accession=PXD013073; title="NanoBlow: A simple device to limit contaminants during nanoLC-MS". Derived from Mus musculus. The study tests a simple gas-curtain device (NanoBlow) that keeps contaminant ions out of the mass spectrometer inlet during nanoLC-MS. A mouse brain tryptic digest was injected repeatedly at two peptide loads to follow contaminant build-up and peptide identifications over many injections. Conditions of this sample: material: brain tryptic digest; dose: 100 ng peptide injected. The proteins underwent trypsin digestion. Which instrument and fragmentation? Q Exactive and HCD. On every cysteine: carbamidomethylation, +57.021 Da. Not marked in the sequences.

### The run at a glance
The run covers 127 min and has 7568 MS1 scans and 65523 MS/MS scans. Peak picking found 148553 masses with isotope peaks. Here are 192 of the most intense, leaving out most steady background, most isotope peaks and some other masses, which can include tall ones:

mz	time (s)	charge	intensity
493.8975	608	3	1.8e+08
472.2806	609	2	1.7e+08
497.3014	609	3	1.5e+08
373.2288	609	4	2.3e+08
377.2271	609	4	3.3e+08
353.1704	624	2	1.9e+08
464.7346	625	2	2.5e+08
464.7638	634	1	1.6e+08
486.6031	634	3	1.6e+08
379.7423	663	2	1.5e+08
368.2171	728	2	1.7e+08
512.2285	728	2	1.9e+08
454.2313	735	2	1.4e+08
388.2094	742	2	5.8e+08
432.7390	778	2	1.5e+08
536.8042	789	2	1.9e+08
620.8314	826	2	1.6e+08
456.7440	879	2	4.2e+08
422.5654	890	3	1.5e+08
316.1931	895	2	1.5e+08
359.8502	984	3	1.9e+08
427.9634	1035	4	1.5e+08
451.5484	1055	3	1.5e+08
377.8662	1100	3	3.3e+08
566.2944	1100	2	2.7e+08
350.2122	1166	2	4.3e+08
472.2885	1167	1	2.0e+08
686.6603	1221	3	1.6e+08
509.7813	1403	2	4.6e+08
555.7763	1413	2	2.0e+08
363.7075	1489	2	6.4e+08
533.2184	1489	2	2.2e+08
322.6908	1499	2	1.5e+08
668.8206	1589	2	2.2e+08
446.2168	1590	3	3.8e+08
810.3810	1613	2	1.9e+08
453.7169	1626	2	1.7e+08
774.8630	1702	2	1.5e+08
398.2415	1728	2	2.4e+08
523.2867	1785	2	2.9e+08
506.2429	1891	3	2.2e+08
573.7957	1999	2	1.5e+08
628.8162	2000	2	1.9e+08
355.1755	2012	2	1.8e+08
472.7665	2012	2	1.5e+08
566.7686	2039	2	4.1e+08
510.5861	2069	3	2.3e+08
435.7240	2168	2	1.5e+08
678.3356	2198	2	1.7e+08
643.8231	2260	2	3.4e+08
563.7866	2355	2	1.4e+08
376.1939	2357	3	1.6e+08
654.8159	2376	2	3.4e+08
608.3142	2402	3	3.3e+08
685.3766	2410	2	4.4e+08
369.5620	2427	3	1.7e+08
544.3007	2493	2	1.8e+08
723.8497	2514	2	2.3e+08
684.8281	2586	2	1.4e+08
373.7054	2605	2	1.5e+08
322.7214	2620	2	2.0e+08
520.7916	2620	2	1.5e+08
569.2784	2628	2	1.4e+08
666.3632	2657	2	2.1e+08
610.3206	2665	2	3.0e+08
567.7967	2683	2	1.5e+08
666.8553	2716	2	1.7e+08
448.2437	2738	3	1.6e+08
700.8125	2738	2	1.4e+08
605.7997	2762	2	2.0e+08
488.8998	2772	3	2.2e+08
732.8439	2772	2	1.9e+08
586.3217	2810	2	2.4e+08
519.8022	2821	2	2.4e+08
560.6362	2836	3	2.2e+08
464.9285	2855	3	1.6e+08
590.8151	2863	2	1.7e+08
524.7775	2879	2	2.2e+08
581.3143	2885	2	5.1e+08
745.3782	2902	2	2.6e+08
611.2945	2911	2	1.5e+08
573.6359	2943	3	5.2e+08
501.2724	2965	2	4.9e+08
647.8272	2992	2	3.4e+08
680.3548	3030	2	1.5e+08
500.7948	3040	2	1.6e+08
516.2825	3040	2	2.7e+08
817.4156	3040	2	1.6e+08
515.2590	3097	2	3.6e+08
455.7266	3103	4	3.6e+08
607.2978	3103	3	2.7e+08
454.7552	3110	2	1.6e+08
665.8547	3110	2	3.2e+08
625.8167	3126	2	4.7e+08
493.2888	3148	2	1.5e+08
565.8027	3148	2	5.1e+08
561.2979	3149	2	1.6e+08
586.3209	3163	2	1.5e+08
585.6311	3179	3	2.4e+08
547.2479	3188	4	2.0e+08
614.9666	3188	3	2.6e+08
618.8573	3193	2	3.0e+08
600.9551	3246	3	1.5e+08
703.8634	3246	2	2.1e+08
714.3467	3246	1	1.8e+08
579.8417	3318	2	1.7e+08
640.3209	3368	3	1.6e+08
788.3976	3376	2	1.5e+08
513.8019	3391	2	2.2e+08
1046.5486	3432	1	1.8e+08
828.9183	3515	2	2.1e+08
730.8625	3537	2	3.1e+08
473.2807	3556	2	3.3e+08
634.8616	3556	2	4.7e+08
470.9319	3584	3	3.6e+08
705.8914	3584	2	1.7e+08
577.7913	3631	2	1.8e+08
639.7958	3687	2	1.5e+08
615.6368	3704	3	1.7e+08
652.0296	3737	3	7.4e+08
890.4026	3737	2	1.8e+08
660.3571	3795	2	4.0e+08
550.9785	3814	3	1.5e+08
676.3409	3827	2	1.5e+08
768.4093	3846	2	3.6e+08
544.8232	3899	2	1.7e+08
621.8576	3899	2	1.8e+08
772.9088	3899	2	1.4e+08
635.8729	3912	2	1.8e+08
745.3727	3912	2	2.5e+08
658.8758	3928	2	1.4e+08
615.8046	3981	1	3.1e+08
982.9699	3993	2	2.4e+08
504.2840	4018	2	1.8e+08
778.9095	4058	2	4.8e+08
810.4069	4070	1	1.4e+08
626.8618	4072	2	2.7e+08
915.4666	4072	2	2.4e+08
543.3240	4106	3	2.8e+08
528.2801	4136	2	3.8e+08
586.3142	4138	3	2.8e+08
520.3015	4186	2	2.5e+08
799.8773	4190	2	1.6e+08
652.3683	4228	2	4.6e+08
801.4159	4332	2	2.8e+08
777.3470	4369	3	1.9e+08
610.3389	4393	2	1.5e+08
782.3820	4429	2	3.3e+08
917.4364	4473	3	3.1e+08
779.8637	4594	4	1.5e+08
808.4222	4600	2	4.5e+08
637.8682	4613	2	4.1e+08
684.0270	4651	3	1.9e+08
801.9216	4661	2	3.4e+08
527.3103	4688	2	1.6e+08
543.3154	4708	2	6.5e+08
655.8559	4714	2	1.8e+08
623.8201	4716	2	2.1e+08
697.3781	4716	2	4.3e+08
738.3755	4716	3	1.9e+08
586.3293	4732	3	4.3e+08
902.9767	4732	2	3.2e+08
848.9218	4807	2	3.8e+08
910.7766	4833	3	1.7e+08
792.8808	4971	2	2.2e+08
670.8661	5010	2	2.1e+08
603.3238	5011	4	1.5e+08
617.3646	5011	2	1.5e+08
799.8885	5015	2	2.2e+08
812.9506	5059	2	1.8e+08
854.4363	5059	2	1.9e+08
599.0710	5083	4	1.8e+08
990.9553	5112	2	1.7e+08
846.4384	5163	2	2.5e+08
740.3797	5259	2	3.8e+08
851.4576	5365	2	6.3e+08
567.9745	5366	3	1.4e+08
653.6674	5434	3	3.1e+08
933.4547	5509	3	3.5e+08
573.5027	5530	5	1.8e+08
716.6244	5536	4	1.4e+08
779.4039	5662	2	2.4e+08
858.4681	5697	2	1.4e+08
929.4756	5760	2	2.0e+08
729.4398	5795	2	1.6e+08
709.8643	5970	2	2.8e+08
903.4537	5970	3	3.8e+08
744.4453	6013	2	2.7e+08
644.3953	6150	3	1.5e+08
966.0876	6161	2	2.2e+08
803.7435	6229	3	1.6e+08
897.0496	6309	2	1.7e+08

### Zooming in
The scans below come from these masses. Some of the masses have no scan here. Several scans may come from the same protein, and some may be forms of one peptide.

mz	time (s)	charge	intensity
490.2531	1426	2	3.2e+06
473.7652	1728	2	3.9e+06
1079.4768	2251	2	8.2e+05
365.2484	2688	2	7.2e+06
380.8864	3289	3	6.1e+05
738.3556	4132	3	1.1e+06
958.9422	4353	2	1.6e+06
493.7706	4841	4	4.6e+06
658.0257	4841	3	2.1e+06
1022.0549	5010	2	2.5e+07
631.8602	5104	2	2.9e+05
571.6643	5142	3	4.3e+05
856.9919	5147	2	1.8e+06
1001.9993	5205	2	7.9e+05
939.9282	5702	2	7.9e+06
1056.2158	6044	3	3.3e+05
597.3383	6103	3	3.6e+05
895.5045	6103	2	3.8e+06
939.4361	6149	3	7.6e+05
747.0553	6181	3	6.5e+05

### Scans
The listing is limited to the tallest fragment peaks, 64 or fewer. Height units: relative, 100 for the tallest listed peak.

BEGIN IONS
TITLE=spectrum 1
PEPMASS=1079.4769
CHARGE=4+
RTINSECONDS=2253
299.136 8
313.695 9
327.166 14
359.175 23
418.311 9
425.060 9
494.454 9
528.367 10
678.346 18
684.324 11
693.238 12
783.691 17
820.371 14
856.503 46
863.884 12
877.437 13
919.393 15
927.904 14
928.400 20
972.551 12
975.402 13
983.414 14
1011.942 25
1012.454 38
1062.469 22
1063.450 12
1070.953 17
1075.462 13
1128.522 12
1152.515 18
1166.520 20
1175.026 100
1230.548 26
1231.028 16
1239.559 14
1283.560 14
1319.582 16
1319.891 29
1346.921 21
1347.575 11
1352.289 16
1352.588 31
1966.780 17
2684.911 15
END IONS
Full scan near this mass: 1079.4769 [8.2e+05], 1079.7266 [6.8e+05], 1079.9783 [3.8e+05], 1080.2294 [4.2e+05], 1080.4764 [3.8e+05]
Putative peptide: MQVDQEEPHTEEQQQQPQTPAENKAESEEMETSQAGSK via the M+1 peak
Assignment confidence: uncertain, 55%
Source protein: Heat shock 70 kDa protein 4 (Hspa4, Q61316), if the peptide is right
Marked peaks: 327.166 (int(PQT)) | 359.175 (b3) | 678.346 (y7) | 783.691 (y22+++) | 919.393 (b15++) | 927.904 (y17++) | 928.400 (y17++ M+1) | 983.414 (b16++) | 1011.942 (y19++) | 1062.469 (y20++) | 1166.520 (y22-NH3++) | 1175.026 (y22++) | 1230.548 (b21++) | 1283.560 (y12)

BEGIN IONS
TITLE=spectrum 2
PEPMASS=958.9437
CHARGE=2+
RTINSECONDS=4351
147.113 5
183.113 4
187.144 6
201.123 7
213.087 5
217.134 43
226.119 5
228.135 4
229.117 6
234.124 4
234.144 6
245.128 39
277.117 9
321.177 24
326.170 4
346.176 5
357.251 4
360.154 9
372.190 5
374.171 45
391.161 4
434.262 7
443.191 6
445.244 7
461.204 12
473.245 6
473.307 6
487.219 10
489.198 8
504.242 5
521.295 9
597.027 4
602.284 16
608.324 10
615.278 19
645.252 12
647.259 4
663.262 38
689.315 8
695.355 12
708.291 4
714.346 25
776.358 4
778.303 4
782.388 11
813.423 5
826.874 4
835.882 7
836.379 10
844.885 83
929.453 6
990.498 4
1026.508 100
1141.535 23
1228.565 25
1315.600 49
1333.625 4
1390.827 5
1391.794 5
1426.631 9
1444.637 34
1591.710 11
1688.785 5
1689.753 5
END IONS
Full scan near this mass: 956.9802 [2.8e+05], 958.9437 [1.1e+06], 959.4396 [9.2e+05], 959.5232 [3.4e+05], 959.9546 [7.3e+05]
Putative peptide: LDPFESSDPFSSSSISSK
Assignment confidence: secure, 99%
Source protein: Epidermal growth factor receptor substrate 15-like 1 (Eps15l1, Q60902)
Marked peaks: 147.113 (y1) | 201.123 (a2) | 213.087 (int(DP)) | 217.134 (int(PF-CO)) | 229.117 (b2) | 234.144 (y2) | 245.128 (int(PF)) | 277.117 (int(FE)) | 321.177 (y3) | 326.170 (b3) | 360.154 (int(DPF)) | 374.171 (int(PFE)) | 434.262 (y4) | 445.244 (a4) | 461.204 (int(PFES)) | 473.245 (b4) | 489.198 (int(DPFE)) | 521.295 (y5) | 602.284 (b5) | 608.324 (y6) | 663.262 (int(PFESSD)) | 689.315 (b6) | 695.355 (y7) | 782.388 (y8) | 835.882 (y16-H2O++) | 836.379 (y16-NH3++) | 844.885 (y16++) | 929.453 (y9) | 1026.508 (y10) | 1141.535 (y11) | 1228.565 (y12) | 1315.600 (y13) | 1426.631 (y14-H2O) | 1444.637 (y14) | 1591.710 (y15) | 1688.785 (y16)

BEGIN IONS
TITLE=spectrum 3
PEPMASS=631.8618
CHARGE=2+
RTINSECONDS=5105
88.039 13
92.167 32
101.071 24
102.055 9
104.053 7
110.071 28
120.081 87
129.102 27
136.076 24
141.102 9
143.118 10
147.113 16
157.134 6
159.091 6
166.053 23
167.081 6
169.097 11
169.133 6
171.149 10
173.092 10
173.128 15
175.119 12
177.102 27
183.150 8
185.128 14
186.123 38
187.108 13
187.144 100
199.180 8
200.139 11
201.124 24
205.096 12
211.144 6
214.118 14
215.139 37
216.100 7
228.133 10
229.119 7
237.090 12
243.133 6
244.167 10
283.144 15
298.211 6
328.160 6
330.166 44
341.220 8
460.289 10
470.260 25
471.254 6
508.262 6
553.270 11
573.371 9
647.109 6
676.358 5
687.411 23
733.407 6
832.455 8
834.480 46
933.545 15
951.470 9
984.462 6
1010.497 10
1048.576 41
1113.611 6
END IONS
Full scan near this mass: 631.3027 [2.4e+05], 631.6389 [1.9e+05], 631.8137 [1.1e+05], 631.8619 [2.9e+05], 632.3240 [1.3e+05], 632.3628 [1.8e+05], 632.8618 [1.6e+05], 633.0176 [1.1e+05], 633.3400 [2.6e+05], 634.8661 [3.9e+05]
Putative peptide: TLDVFNITIAR
Assignment confidence: secure, 99%
Source protein: Intermembrane lipid transfer protein VPS13A (Vps13a, Q5H8C4)
Marked peaks: 88.039 (imm(D)) | 120.081 (imm(F)) | 175.119 (y1) | 187.144 (a2) | 215.139 (b2) | 330.166 (b3) | 460.289 (y4) | 573.371 (y5) | 687.411 (y6) | 834.480 (y7) | 933.545 (y8) | 1048.576 (y9)

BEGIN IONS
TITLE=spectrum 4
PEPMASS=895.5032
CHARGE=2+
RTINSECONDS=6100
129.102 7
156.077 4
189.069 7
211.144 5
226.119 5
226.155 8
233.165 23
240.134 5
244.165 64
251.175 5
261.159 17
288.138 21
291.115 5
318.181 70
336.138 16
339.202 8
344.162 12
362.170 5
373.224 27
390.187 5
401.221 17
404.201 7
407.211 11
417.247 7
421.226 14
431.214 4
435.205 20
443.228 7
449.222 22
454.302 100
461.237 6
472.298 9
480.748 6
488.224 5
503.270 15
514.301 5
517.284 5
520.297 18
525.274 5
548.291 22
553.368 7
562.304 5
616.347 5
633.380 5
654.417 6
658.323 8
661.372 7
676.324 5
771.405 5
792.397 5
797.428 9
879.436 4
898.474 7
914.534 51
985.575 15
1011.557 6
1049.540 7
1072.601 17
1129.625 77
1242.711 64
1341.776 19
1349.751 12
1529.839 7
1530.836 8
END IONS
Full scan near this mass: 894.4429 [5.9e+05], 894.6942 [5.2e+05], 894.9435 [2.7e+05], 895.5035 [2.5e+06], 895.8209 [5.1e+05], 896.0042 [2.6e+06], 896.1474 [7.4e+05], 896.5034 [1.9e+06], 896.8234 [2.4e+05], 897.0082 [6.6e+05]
Putative peptide: LFGMVLGSAPYTVPLPK
Assignment confidence: secure, 99%
Source protein: MICOS complex subunit Mic60 (Immt, Q8CAQ8)
Marked peaks: 129.102 (y1-H2O) | 189.069 (int(GM)) | 211.144 (int(PL)) | 226.155 (y2-H2O) | 233.165 (a2) | 244.165 (y2) | 261.159 (b2) | 288.138 (int(GMV)) | 318.181 (b3) | 336.138 (int(FGM)) | 344.162 (int(PYT-H2O)) | 362.170 (int(PYT)) | 401.221 (int(GMVL)) | 421.226 (a4) | 431.214 (b4-H2O) | 435.205 (int(FGMV)) | 449.222 (b4) | 454.302 (y4) | 461.237 (int(PYTV)) | 520.297 (a5) | 548.291 (b5) | 553.368 (y5) | 633.380 (a6) | 654.417 (y6) | 661.372 (b6) | 914.534 (y8) | 985.575 (y9) | 1072.601 (y10) | 1129.625 (y11) | 1242.711 (y12) | 1341.776 (y13) | 1529.839 (y15) | 1530.836 (y15 M+1)

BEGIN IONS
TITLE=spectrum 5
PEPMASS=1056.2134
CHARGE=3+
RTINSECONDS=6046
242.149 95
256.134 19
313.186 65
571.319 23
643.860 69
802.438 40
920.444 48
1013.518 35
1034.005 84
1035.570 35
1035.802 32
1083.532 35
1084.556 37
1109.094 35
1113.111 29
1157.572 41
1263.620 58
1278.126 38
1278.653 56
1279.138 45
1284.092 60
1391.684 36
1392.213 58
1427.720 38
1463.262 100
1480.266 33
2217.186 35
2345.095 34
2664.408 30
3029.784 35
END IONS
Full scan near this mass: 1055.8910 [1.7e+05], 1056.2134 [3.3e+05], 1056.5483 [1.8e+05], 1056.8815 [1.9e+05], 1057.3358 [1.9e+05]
Putative peptide: unidentified

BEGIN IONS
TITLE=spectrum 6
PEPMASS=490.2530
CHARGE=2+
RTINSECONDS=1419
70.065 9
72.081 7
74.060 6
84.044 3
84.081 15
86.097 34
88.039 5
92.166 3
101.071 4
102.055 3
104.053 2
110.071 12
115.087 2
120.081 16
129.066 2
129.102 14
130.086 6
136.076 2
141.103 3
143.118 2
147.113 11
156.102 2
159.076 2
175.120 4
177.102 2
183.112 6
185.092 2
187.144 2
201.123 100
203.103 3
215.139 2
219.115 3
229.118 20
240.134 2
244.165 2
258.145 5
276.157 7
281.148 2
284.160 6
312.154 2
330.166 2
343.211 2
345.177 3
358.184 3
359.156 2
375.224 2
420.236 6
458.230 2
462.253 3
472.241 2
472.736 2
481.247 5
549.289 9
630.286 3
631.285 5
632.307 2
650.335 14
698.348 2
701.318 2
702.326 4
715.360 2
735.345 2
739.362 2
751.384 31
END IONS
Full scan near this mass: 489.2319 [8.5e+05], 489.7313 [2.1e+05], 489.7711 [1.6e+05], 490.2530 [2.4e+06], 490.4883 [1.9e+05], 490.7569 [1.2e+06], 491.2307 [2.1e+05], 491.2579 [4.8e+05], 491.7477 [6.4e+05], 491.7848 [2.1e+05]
Putative peptide: DLTTSSVEK
Assignment confidence: secure, 99%
Source protein: Microtubule-associated protein 1B (Map1b, P14873)
Marked peaks: 72.081 (imm(V)) | 74.060 (imm(T)) | 84.044 (imm(E-H2O)) | 84.081 (imm(K-NH3)) | 86.097 (imm(L/I)) | 88.039 (a1) | 102.055 (imm(E)) | 129.102 (y1-H2O) | 130.086 (y1-NH3) | 147.113 (y1) | 185.092 (int(TT-H2O)) | 187.144 (int(LT-CO)) | 201.123 (a2) | 203.103 (int(TT)) | 215.139 (int(LT)) | 229.118 (b2) | 258.145 (y2-H2O) | 276.157 (y2) | 312.154 (b3-H2O) | 330.166 (b3) | 375.224 (y3) | 462.253 (y4) | 481.247 (p-H2O++) | 549.289 (y5) | 650.335 (y6) | 751.384 (y7)

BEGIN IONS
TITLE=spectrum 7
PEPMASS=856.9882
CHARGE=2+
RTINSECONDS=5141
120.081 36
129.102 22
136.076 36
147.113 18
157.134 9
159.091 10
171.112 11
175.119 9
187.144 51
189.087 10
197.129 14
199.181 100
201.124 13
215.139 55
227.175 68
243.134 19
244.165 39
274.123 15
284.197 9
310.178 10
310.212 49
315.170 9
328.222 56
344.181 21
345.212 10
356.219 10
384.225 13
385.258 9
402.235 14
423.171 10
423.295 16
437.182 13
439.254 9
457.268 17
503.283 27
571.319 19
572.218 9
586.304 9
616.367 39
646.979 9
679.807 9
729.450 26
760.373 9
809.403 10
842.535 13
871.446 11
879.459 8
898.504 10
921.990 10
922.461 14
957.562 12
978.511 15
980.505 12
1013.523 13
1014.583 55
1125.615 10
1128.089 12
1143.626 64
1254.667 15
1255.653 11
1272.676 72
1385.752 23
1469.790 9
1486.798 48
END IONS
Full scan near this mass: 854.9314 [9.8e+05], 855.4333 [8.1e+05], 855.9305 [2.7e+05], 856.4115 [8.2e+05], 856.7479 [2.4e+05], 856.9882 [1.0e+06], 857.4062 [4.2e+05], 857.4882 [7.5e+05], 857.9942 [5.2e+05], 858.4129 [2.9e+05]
Putative peptide: IITLEEGDLILTGTPK
Assignment confidence: secure, 99%
Source protein: Oxaloacetate tautomerase FAHD1, mitochondrial (Fahd1, Q8R0F8)
Marked peaks: 129.102 (y1-H2O) | 147.113 (y1) | 187.144 (int(IT-CO)) | 197.129 (int(IT-H2O)) | 199.181 (a2) | 215.139 (int(IT)) | 227.175 (b2) | 243.134 (int(LE)) | 244.165 (y2) | 310.212 (b3-H2O) | 328.222 (b3) | 344.181 (int(TLE)) | 345.212 (y3) | 384.225 (y4-H2O) | 402.235 (y4) | 423.295 (b4-H2O) | 457.268 (int(ITLE)) | 503.283 (y5) | 616.367 (y6) | 729.450 (y7) | 842.535 (y8) | 871.446 (b8) | 957.562 (y9) | 1014.583 (y10) | 1125.615 (y11-H2O) | 1143.626 (y11) | 1254.667 (y12-H2O) | 1255.653 (y12-NH3) | 1272.676 (y12) | 1385.752 (y13) | 1486.798 (y14)

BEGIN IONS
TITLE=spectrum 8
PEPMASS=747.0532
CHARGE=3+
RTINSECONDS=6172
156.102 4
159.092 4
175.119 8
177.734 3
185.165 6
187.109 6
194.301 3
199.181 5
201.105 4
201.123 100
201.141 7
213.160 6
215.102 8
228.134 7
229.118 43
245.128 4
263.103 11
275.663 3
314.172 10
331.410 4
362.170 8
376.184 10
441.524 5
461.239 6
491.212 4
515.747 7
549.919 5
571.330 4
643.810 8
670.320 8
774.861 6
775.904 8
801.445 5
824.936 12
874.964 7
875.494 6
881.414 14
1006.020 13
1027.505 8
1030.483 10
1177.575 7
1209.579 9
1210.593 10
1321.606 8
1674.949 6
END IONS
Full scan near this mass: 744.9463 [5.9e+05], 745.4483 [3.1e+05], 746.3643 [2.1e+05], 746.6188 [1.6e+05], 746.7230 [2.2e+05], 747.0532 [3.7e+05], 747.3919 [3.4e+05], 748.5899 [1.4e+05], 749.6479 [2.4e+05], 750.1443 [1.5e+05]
Putative peptide: DLFDVVIVQ[Deamidated]AEKPNFFNDK
Assignment confidence: favoured, 65%
Other contenders: DLFDVVIVQAEKPNFFNDK via the M+1 peak (outside chance, 10%)
Source protein: 5'-nucleotidase domain-containing protein 3 (Nt5dc3, Q3UHB1), if the peptide is right
Marked peaks (best match): 185.165 (int(VI-CO)) | 187.109 (int(DV-CO)) | 201.123 (a2) | 213.160 (int(VI)) | 215.102 (int(DV)) | 229.118 (b2) | 263.103 (int(FD)) | 314.172 (int(DVV)) | 362.170 (int(FDV)) | 376.184 (b3) | 461.239 (int(FDVV)) | 491.212 (b4) | 670.320 (y5) | 775.904 (y13++) | 874.964 (y15++) | 881.414 (y7) | 1006.020 (y17++) | 1209.579 (y10) | 1210.593 (y10 M+1) | 1321.606 (y11-NH3)

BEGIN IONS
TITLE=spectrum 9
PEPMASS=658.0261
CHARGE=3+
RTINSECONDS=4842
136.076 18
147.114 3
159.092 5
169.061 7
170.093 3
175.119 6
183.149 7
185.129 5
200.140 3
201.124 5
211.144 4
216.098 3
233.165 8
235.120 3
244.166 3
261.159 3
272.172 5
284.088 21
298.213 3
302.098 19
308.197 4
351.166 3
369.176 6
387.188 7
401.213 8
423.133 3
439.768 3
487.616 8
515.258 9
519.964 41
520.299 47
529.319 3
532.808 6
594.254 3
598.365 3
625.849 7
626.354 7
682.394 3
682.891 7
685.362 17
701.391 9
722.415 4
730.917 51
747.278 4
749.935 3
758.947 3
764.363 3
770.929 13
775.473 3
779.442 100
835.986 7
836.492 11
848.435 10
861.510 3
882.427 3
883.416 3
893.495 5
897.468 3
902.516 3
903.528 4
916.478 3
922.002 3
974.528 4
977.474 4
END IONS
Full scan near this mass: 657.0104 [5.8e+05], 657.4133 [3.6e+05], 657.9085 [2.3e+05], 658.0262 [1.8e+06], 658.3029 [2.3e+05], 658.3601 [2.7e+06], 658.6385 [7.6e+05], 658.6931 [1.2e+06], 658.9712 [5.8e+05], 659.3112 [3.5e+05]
Putative peptide: EGDLPPLWWHIVTRPR
Assignment confidence: secure, 99%
Source protein: NADH dehydrogenase [ubiquinone] 1 beta subcomplex subunit 9 (Ndufb9, Q9CQJ8)
Marked peaks: 159.092 (imm(W)) | 169.061 (b2-H2O) | 175.119 (y1) | 183.149 (int(LP-CO)) | 201.124 (int(VT)) | 211.144 (int(LP)) | 272.172 (y2) | 284.088 (b3-H2O) | 302.098 (b3) | 308.197 (int(LPP)) | 439.768 (y7++) | 529.319 (y4) | 532.808 (y8++) | 625.849 (y9++) | 626.354 (y9++ M+1) | 682.394 (y10++) | 730.917 (y11++) | 770.929 (y12-NH3++) | 779.442 (y12++) | 835.986 (y13++) | 836.492 (y13++ M+1) | 861.510 (y7-NH3) | 893.495 (y14++) | 922.002 (y15++)

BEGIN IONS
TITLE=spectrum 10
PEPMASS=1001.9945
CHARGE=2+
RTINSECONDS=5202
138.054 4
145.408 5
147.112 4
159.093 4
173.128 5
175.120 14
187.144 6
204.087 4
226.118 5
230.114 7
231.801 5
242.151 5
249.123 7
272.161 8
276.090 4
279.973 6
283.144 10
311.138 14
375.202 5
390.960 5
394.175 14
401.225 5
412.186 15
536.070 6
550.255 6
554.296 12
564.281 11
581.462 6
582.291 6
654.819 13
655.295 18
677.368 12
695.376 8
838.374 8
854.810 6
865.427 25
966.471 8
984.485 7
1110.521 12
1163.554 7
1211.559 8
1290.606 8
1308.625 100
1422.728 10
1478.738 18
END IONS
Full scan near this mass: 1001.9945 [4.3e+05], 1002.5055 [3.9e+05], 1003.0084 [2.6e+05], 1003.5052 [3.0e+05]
Putative peptide: YFTLGLPTGSTPLGCYQK
Assignment confidence: secure, 99%
Source protein: Glucosamine-6-phosphate deaminase 1 (Gnpda1, O88958)
Marked peaks: 147.112 (y1) | 249.123 (int(FT)) | 272.161 (int(TLG)) | 283.144 (a2) | 311.138 (b2) | 394.175 (b3-H2O) | 412.186 (b3) | 554.296 (a5) | 564.281 (b5-H2O) | 582.291 (b5) | 654.819 (y12++) | 655.295 (y5) | 677.368 (b6-H2O) | 695.376 (b6) | 865.427 (y7) | 966.471 (y8) | 1110.521 (y10) | 1211.559 (y11) | 1290.606 (y12-H2O) | 1308.625 (y12) | 1478.738 (y14)

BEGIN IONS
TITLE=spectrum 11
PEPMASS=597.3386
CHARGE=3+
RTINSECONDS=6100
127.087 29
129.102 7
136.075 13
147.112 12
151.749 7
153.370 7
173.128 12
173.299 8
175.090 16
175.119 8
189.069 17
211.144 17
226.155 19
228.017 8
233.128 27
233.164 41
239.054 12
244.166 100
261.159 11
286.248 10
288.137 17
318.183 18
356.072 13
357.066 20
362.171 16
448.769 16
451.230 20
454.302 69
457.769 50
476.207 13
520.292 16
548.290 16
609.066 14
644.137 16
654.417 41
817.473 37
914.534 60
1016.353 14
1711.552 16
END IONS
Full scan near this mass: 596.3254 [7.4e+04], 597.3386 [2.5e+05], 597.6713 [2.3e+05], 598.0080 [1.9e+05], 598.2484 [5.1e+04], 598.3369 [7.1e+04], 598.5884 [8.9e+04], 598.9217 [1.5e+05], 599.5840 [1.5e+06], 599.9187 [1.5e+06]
Same neutral mass as scan 4, in a different charge state and at about the same time. Shared peaks include scan 4's b2, b3, b5, y2, y4, y6 and y8.
Putative peptide: LFGMVLGSAPYTVPLPK
Assignment confidence: secure, 99%
Source protein: MICOS complex subunit Mic60 (Immt, Q8CAQ8)
Marked peaks: 129.102 (y1-H2O) | 136.075 (imm(Y)) | 147.112 (y1) | 189.069 (int(GM)) | 211.144 (int(PL)) | 226.155 (y2-H2O) | 233.164 (a2) | 244.166 (y2) | 261.159 (b2) | 288.137 (int(GMV)) | 318.183 (b3) | 362.171 (int(PYT)) | 448.769 (y8-H2O++) | 454.302 (y4) | 457.769 (y8++) | 520.292 (a5) | 548.290 (b5) | 654.417 (y6) | 817.473 (y7) | 914.534 (y8)

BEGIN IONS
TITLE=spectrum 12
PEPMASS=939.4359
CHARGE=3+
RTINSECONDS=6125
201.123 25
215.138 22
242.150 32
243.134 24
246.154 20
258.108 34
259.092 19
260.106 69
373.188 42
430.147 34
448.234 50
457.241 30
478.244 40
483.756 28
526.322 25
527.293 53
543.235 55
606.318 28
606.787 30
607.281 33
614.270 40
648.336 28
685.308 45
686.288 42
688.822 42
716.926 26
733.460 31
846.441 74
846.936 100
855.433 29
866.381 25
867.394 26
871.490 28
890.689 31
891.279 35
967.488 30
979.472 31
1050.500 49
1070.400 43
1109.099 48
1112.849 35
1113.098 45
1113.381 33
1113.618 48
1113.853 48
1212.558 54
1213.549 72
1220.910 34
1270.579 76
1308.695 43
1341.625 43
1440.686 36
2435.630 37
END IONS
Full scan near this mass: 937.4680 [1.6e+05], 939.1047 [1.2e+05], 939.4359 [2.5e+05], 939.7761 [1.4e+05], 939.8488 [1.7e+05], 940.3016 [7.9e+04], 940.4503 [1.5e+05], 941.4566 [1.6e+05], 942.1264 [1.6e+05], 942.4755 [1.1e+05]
Putative peptide: RGEAIPEAAAMDYVAGYALCLDMTAR via the M+1 peak
Assignment confidence: uncertain, 40%
Source protein: Oxaloacetate tautomerase FAHD1, mitochondrial (Fahd1, Q8R0F8), if the peptide is right
Marked peaks: 246.154 (y2) | 258.108 (int(GEA)) | 448.234 (b9++) | 478.244 (y4) | 483.756 (b10++) | 527.293 (b5) | 606.787 (b12++) | 607.281 (y10++) | 866.381 (y7) | 979.472 (y8) | 1050.500 (y9) | 1212.558 (b12) | 1213.549 (y10) | 1270.579 (y11) | 1341.625 (y12) | 1440.686 (y13)

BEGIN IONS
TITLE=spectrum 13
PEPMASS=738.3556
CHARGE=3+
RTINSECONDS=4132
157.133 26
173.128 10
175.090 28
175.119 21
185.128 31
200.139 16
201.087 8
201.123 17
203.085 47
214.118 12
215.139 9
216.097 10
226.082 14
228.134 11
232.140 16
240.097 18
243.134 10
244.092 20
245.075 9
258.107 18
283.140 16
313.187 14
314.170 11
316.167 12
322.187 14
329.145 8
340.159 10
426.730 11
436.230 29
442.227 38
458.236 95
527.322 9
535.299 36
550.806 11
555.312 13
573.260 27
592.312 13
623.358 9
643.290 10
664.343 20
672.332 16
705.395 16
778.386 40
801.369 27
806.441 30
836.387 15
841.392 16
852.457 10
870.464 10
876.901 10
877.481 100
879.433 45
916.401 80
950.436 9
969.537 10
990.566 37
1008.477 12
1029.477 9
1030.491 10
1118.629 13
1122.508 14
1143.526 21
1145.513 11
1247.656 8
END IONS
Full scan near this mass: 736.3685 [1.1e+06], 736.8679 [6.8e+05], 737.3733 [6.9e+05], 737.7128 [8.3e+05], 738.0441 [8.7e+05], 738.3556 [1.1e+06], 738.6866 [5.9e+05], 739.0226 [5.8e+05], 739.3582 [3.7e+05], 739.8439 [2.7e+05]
Putative peptide: ALQDISLWNCAVSHAGEQGR via the M+1 peak
Assignment confidence: uncertain, 55%
Other contenders: ALQ[Deamidated]DISLWNCAVSHAGEQGR (outside chance, 15%)
Source protein: Tubulin-specific chaperone E (Tbce, Q8CIV8), if the peptide is right
Marked peaks (best match): 157.133 (a2) | 175.119 (y1) | 185.128 (b2) | 232.140 (y2) | 313.187 (b3) | 643.290 (y12++) | 836.387 (y15++) | 841.392 (y8) | 950.436 (y17++)

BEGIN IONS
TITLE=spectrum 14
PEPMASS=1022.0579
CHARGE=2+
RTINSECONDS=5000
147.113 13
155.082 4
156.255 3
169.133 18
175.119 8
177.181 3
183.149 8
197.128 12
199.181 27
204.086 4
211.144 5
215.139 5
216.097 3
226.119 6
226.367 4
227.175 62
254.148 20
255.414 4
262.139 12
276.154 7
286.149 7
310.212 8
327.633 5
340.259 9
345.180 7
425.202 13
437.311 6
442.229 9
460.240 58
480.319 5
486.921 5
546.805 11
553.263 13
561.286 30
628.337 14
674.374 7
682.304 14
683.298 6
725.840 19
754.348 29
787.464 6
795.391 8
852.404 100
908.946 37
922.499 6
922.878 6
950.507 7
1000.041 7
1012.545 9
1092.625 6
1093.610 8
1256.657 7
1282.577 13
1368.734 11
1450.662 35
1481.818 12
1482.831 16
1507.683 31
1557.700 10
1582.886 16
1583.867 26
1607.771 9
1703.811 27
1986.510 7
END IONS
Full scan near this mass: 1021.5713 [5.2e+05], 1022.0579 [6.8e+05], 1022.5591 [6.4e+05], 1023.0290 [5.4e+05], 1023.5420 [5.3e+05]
Putative peptide: REPLPSLEAVYLITPSEK via the M+1 peak
Assignment confidence: uncertain, 40%
Source protein: Syntaxin-binding protein 1 (Stxbp1, O08599), if the peptide is right
Marked peaks: 147.113 (y1) | 276.154 (y2) | 286.149 (b2) | 345.180 (y3-H2O) | 442.229 (y4-H2O) | 460.240 (y4) | 546.805 (b10++) | 561.286 (y5) | 628.337 (b11++) | 674.374 (y6) | 787.464 (y7) | 922.499 (b8) | 950.507 (y8) | 1012.545 (p-H2O++) | 1092.625 (b10) | 1368.734 (b12) | 1481.818 (b13) | 1482.831 (b13 M+1) | 1582.886 (b14)

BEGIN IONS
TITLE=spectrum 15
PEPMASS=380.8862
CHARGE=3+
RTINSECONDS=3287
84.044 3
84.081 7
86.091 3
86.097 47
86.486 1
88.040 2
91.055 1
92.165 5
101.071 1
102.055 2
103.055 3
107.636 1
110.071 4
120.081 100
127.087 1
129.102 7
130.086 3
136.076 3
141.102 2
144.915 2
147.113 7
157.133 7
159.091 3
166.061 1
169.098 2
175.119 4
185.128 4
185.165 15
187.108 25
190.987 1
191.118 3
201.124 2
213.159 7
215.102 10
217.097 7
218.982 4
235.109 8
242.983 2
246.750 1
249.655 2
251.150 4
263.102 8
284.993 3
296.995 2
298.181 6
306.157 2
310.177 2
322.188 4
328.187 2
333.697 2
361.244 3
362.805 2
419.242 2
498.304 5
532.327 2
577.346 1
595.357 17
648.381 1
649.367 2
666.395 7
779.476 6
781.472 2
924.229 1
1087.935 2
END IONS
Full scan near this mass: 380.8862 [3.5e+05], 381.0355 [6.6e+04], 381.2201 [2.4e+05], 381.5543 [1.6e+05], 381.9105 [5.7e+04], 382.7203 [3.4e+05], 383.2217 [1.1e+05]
Putative peptide: FDVLAPHLTK
Assignment confidence: secure, 99%
Source protein: Unconventional myosin-XVIIIa (Myo18a, Q9JMH9)
Marked peaks: 84.081 (imm(K-NH3)) | 86.097 (imm(L/I)) | 88.040 (imm(D)) | 110.071 (imm(H)) | 120.081 (imm(F)) | 129.102 (y1-H2O) | 130.086 (y1-NH3) | 141.102 (int(AP-CO)) | 147.113 (y1) | 157.133 (int(LA-CO)) | 169.098 (int(AP)) | 185.128 (int(LA)) | 185.165 (int(VL-CO)) | 187.108 (int(DV-CO)) | 213.159 (int(VL)) | 215.102 (int(DV)) | 235.109 (a2) | 249.655 (y4++) | 251.150 (int(HL)) | 263.102 (b2) | 298.181 (y5++) | 306.157 (int(APH)) | 328.187 (int(DVL)) | 333.697 (y6++) | 361.244 (y3) | 419.242 (int(LAPH)) | 498.304 (y4) | 577.346 (y5-H2O) | 595.357 (y5) | 648.381 (y6-H2O) | 649.367 (y6-NH3) | 666.395 (y6) | 779.476 (y7)

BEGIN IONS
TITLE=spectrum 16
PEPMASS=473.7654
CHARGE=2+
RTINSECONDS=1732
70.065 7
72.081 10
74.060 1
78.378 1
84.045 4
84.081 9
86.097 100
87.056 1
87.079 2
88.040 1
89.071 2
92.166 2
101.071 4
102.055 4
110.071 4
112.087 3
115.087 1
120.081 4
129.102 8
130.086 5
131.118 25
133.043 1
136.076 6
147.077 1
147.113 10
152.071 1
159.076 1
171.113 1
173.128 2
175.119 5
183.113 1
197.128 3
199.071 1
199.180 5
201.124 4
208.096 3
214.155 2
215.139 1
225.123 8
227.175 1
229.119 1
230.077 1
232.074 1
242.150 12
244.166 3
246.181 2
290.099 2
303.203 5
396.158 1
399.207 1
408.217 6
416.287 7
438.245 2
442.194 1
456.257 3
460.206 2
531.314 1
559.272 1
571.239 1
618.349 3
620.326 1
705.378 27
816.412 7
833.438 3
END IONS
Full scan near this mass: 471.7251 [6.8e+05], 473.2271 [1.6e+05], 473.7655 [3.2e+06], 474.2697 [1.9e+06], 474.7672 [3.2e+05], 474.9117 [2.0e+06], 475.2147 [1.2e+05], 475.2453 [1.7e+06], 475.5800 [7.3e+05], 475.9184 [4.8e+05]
Putative peptide: LQSSDLGVK
Assignment confidence: secure, 99%
Source protein: Protein RUFY3 (Rufy3, Q9D394)
Marked peaks: 72.081 (imm(V)) | 84.045 (imm(Q-NH3)) | 84.081 (imm(K-NH3)) | 86.097 (imm(L/I)) | 88.040 (imm(D)) | 101.071 (imm(Q)) | 129.102 (y1-H2O) | 130.086 (y1-NH3) | 147.113 (y1) | 171.113 (int(LG)) | 201.124 (int(DL-CO)) | 214.155 (a2) | 225.123 (b2-NH3) | 229.119 (int(DL)) | 242.150 (b2) | 246.181 (y2) | 290.099 (int(SSD)) | 303.203 (y3) | 408.217 (y8-H2O++) | 416.287 (y4) | 531.314 (y5) | 618.349 (y6) | 705.378 (y7) | 816.412 (y8-NH3) | 833.438 (y8)

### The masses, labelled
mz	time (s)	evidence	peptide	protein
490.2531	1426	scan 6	DLTTSSVEK	Map1b
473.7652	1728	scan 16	LQSSDLGVK	Rufy3
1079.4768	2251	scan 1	MQVDQEEPHTEEQQQQPQTPAENKAESEEMETSQAGSK via the M+1 peak (uncertain)	Hspa4, if the peptide is right
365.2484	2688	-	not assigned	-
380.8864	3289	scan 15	FDVLAPHLTK	Myo18a
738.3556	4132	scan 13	ALQDISLWNCAVSHAGEQGR via the M+1 peak (uncertain)	Tbce, if the peptide is right
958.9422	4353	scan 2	LDPFESSDPFSSSSISSK	Eps15l1
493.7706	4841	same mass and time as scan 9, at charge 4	EGDLPPLWWHIVTRPR	Ndufb9
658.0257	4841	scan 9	EGDLPPLWWHIVTRPR	Ndufb9
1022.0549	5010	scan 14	REPLPSLEAVYLITPSEK via the M+1 peak (only a guess)	Stxbp1, if the peptide is right
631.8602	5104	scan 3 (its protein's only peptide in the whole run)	TLDVFNITIAR	Vps13a (rests on one peptide)
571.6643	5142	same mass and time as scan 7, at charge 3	IITLEEGDLILTGTPK	Fahd1
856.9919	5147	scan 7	IITLEEGDLILTGTPK	Fahd1
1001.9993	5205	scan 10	YFTLGLPTGSTPLGCYQK	Gnpda1
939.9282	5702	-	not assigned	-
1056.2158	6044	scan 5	not assigned	-
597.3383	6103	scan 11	LFGMVLGSAPYTVPLPK	Immt
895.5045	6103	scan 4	LFGMVLGSAPYTVPLPK	Immt
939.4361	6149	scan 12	RGEAIPEAAAMDYVAGYALCLDMTAR via the M+1 peak (only a guess)	Fahd1, if the peptide is right
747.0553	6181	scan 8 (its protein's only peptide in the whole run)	DLFDVVIVQ[Deamidated]AEKPNFFNDK (uncertain)	Nt5dc3, if the peptide is right (rests on one peptide)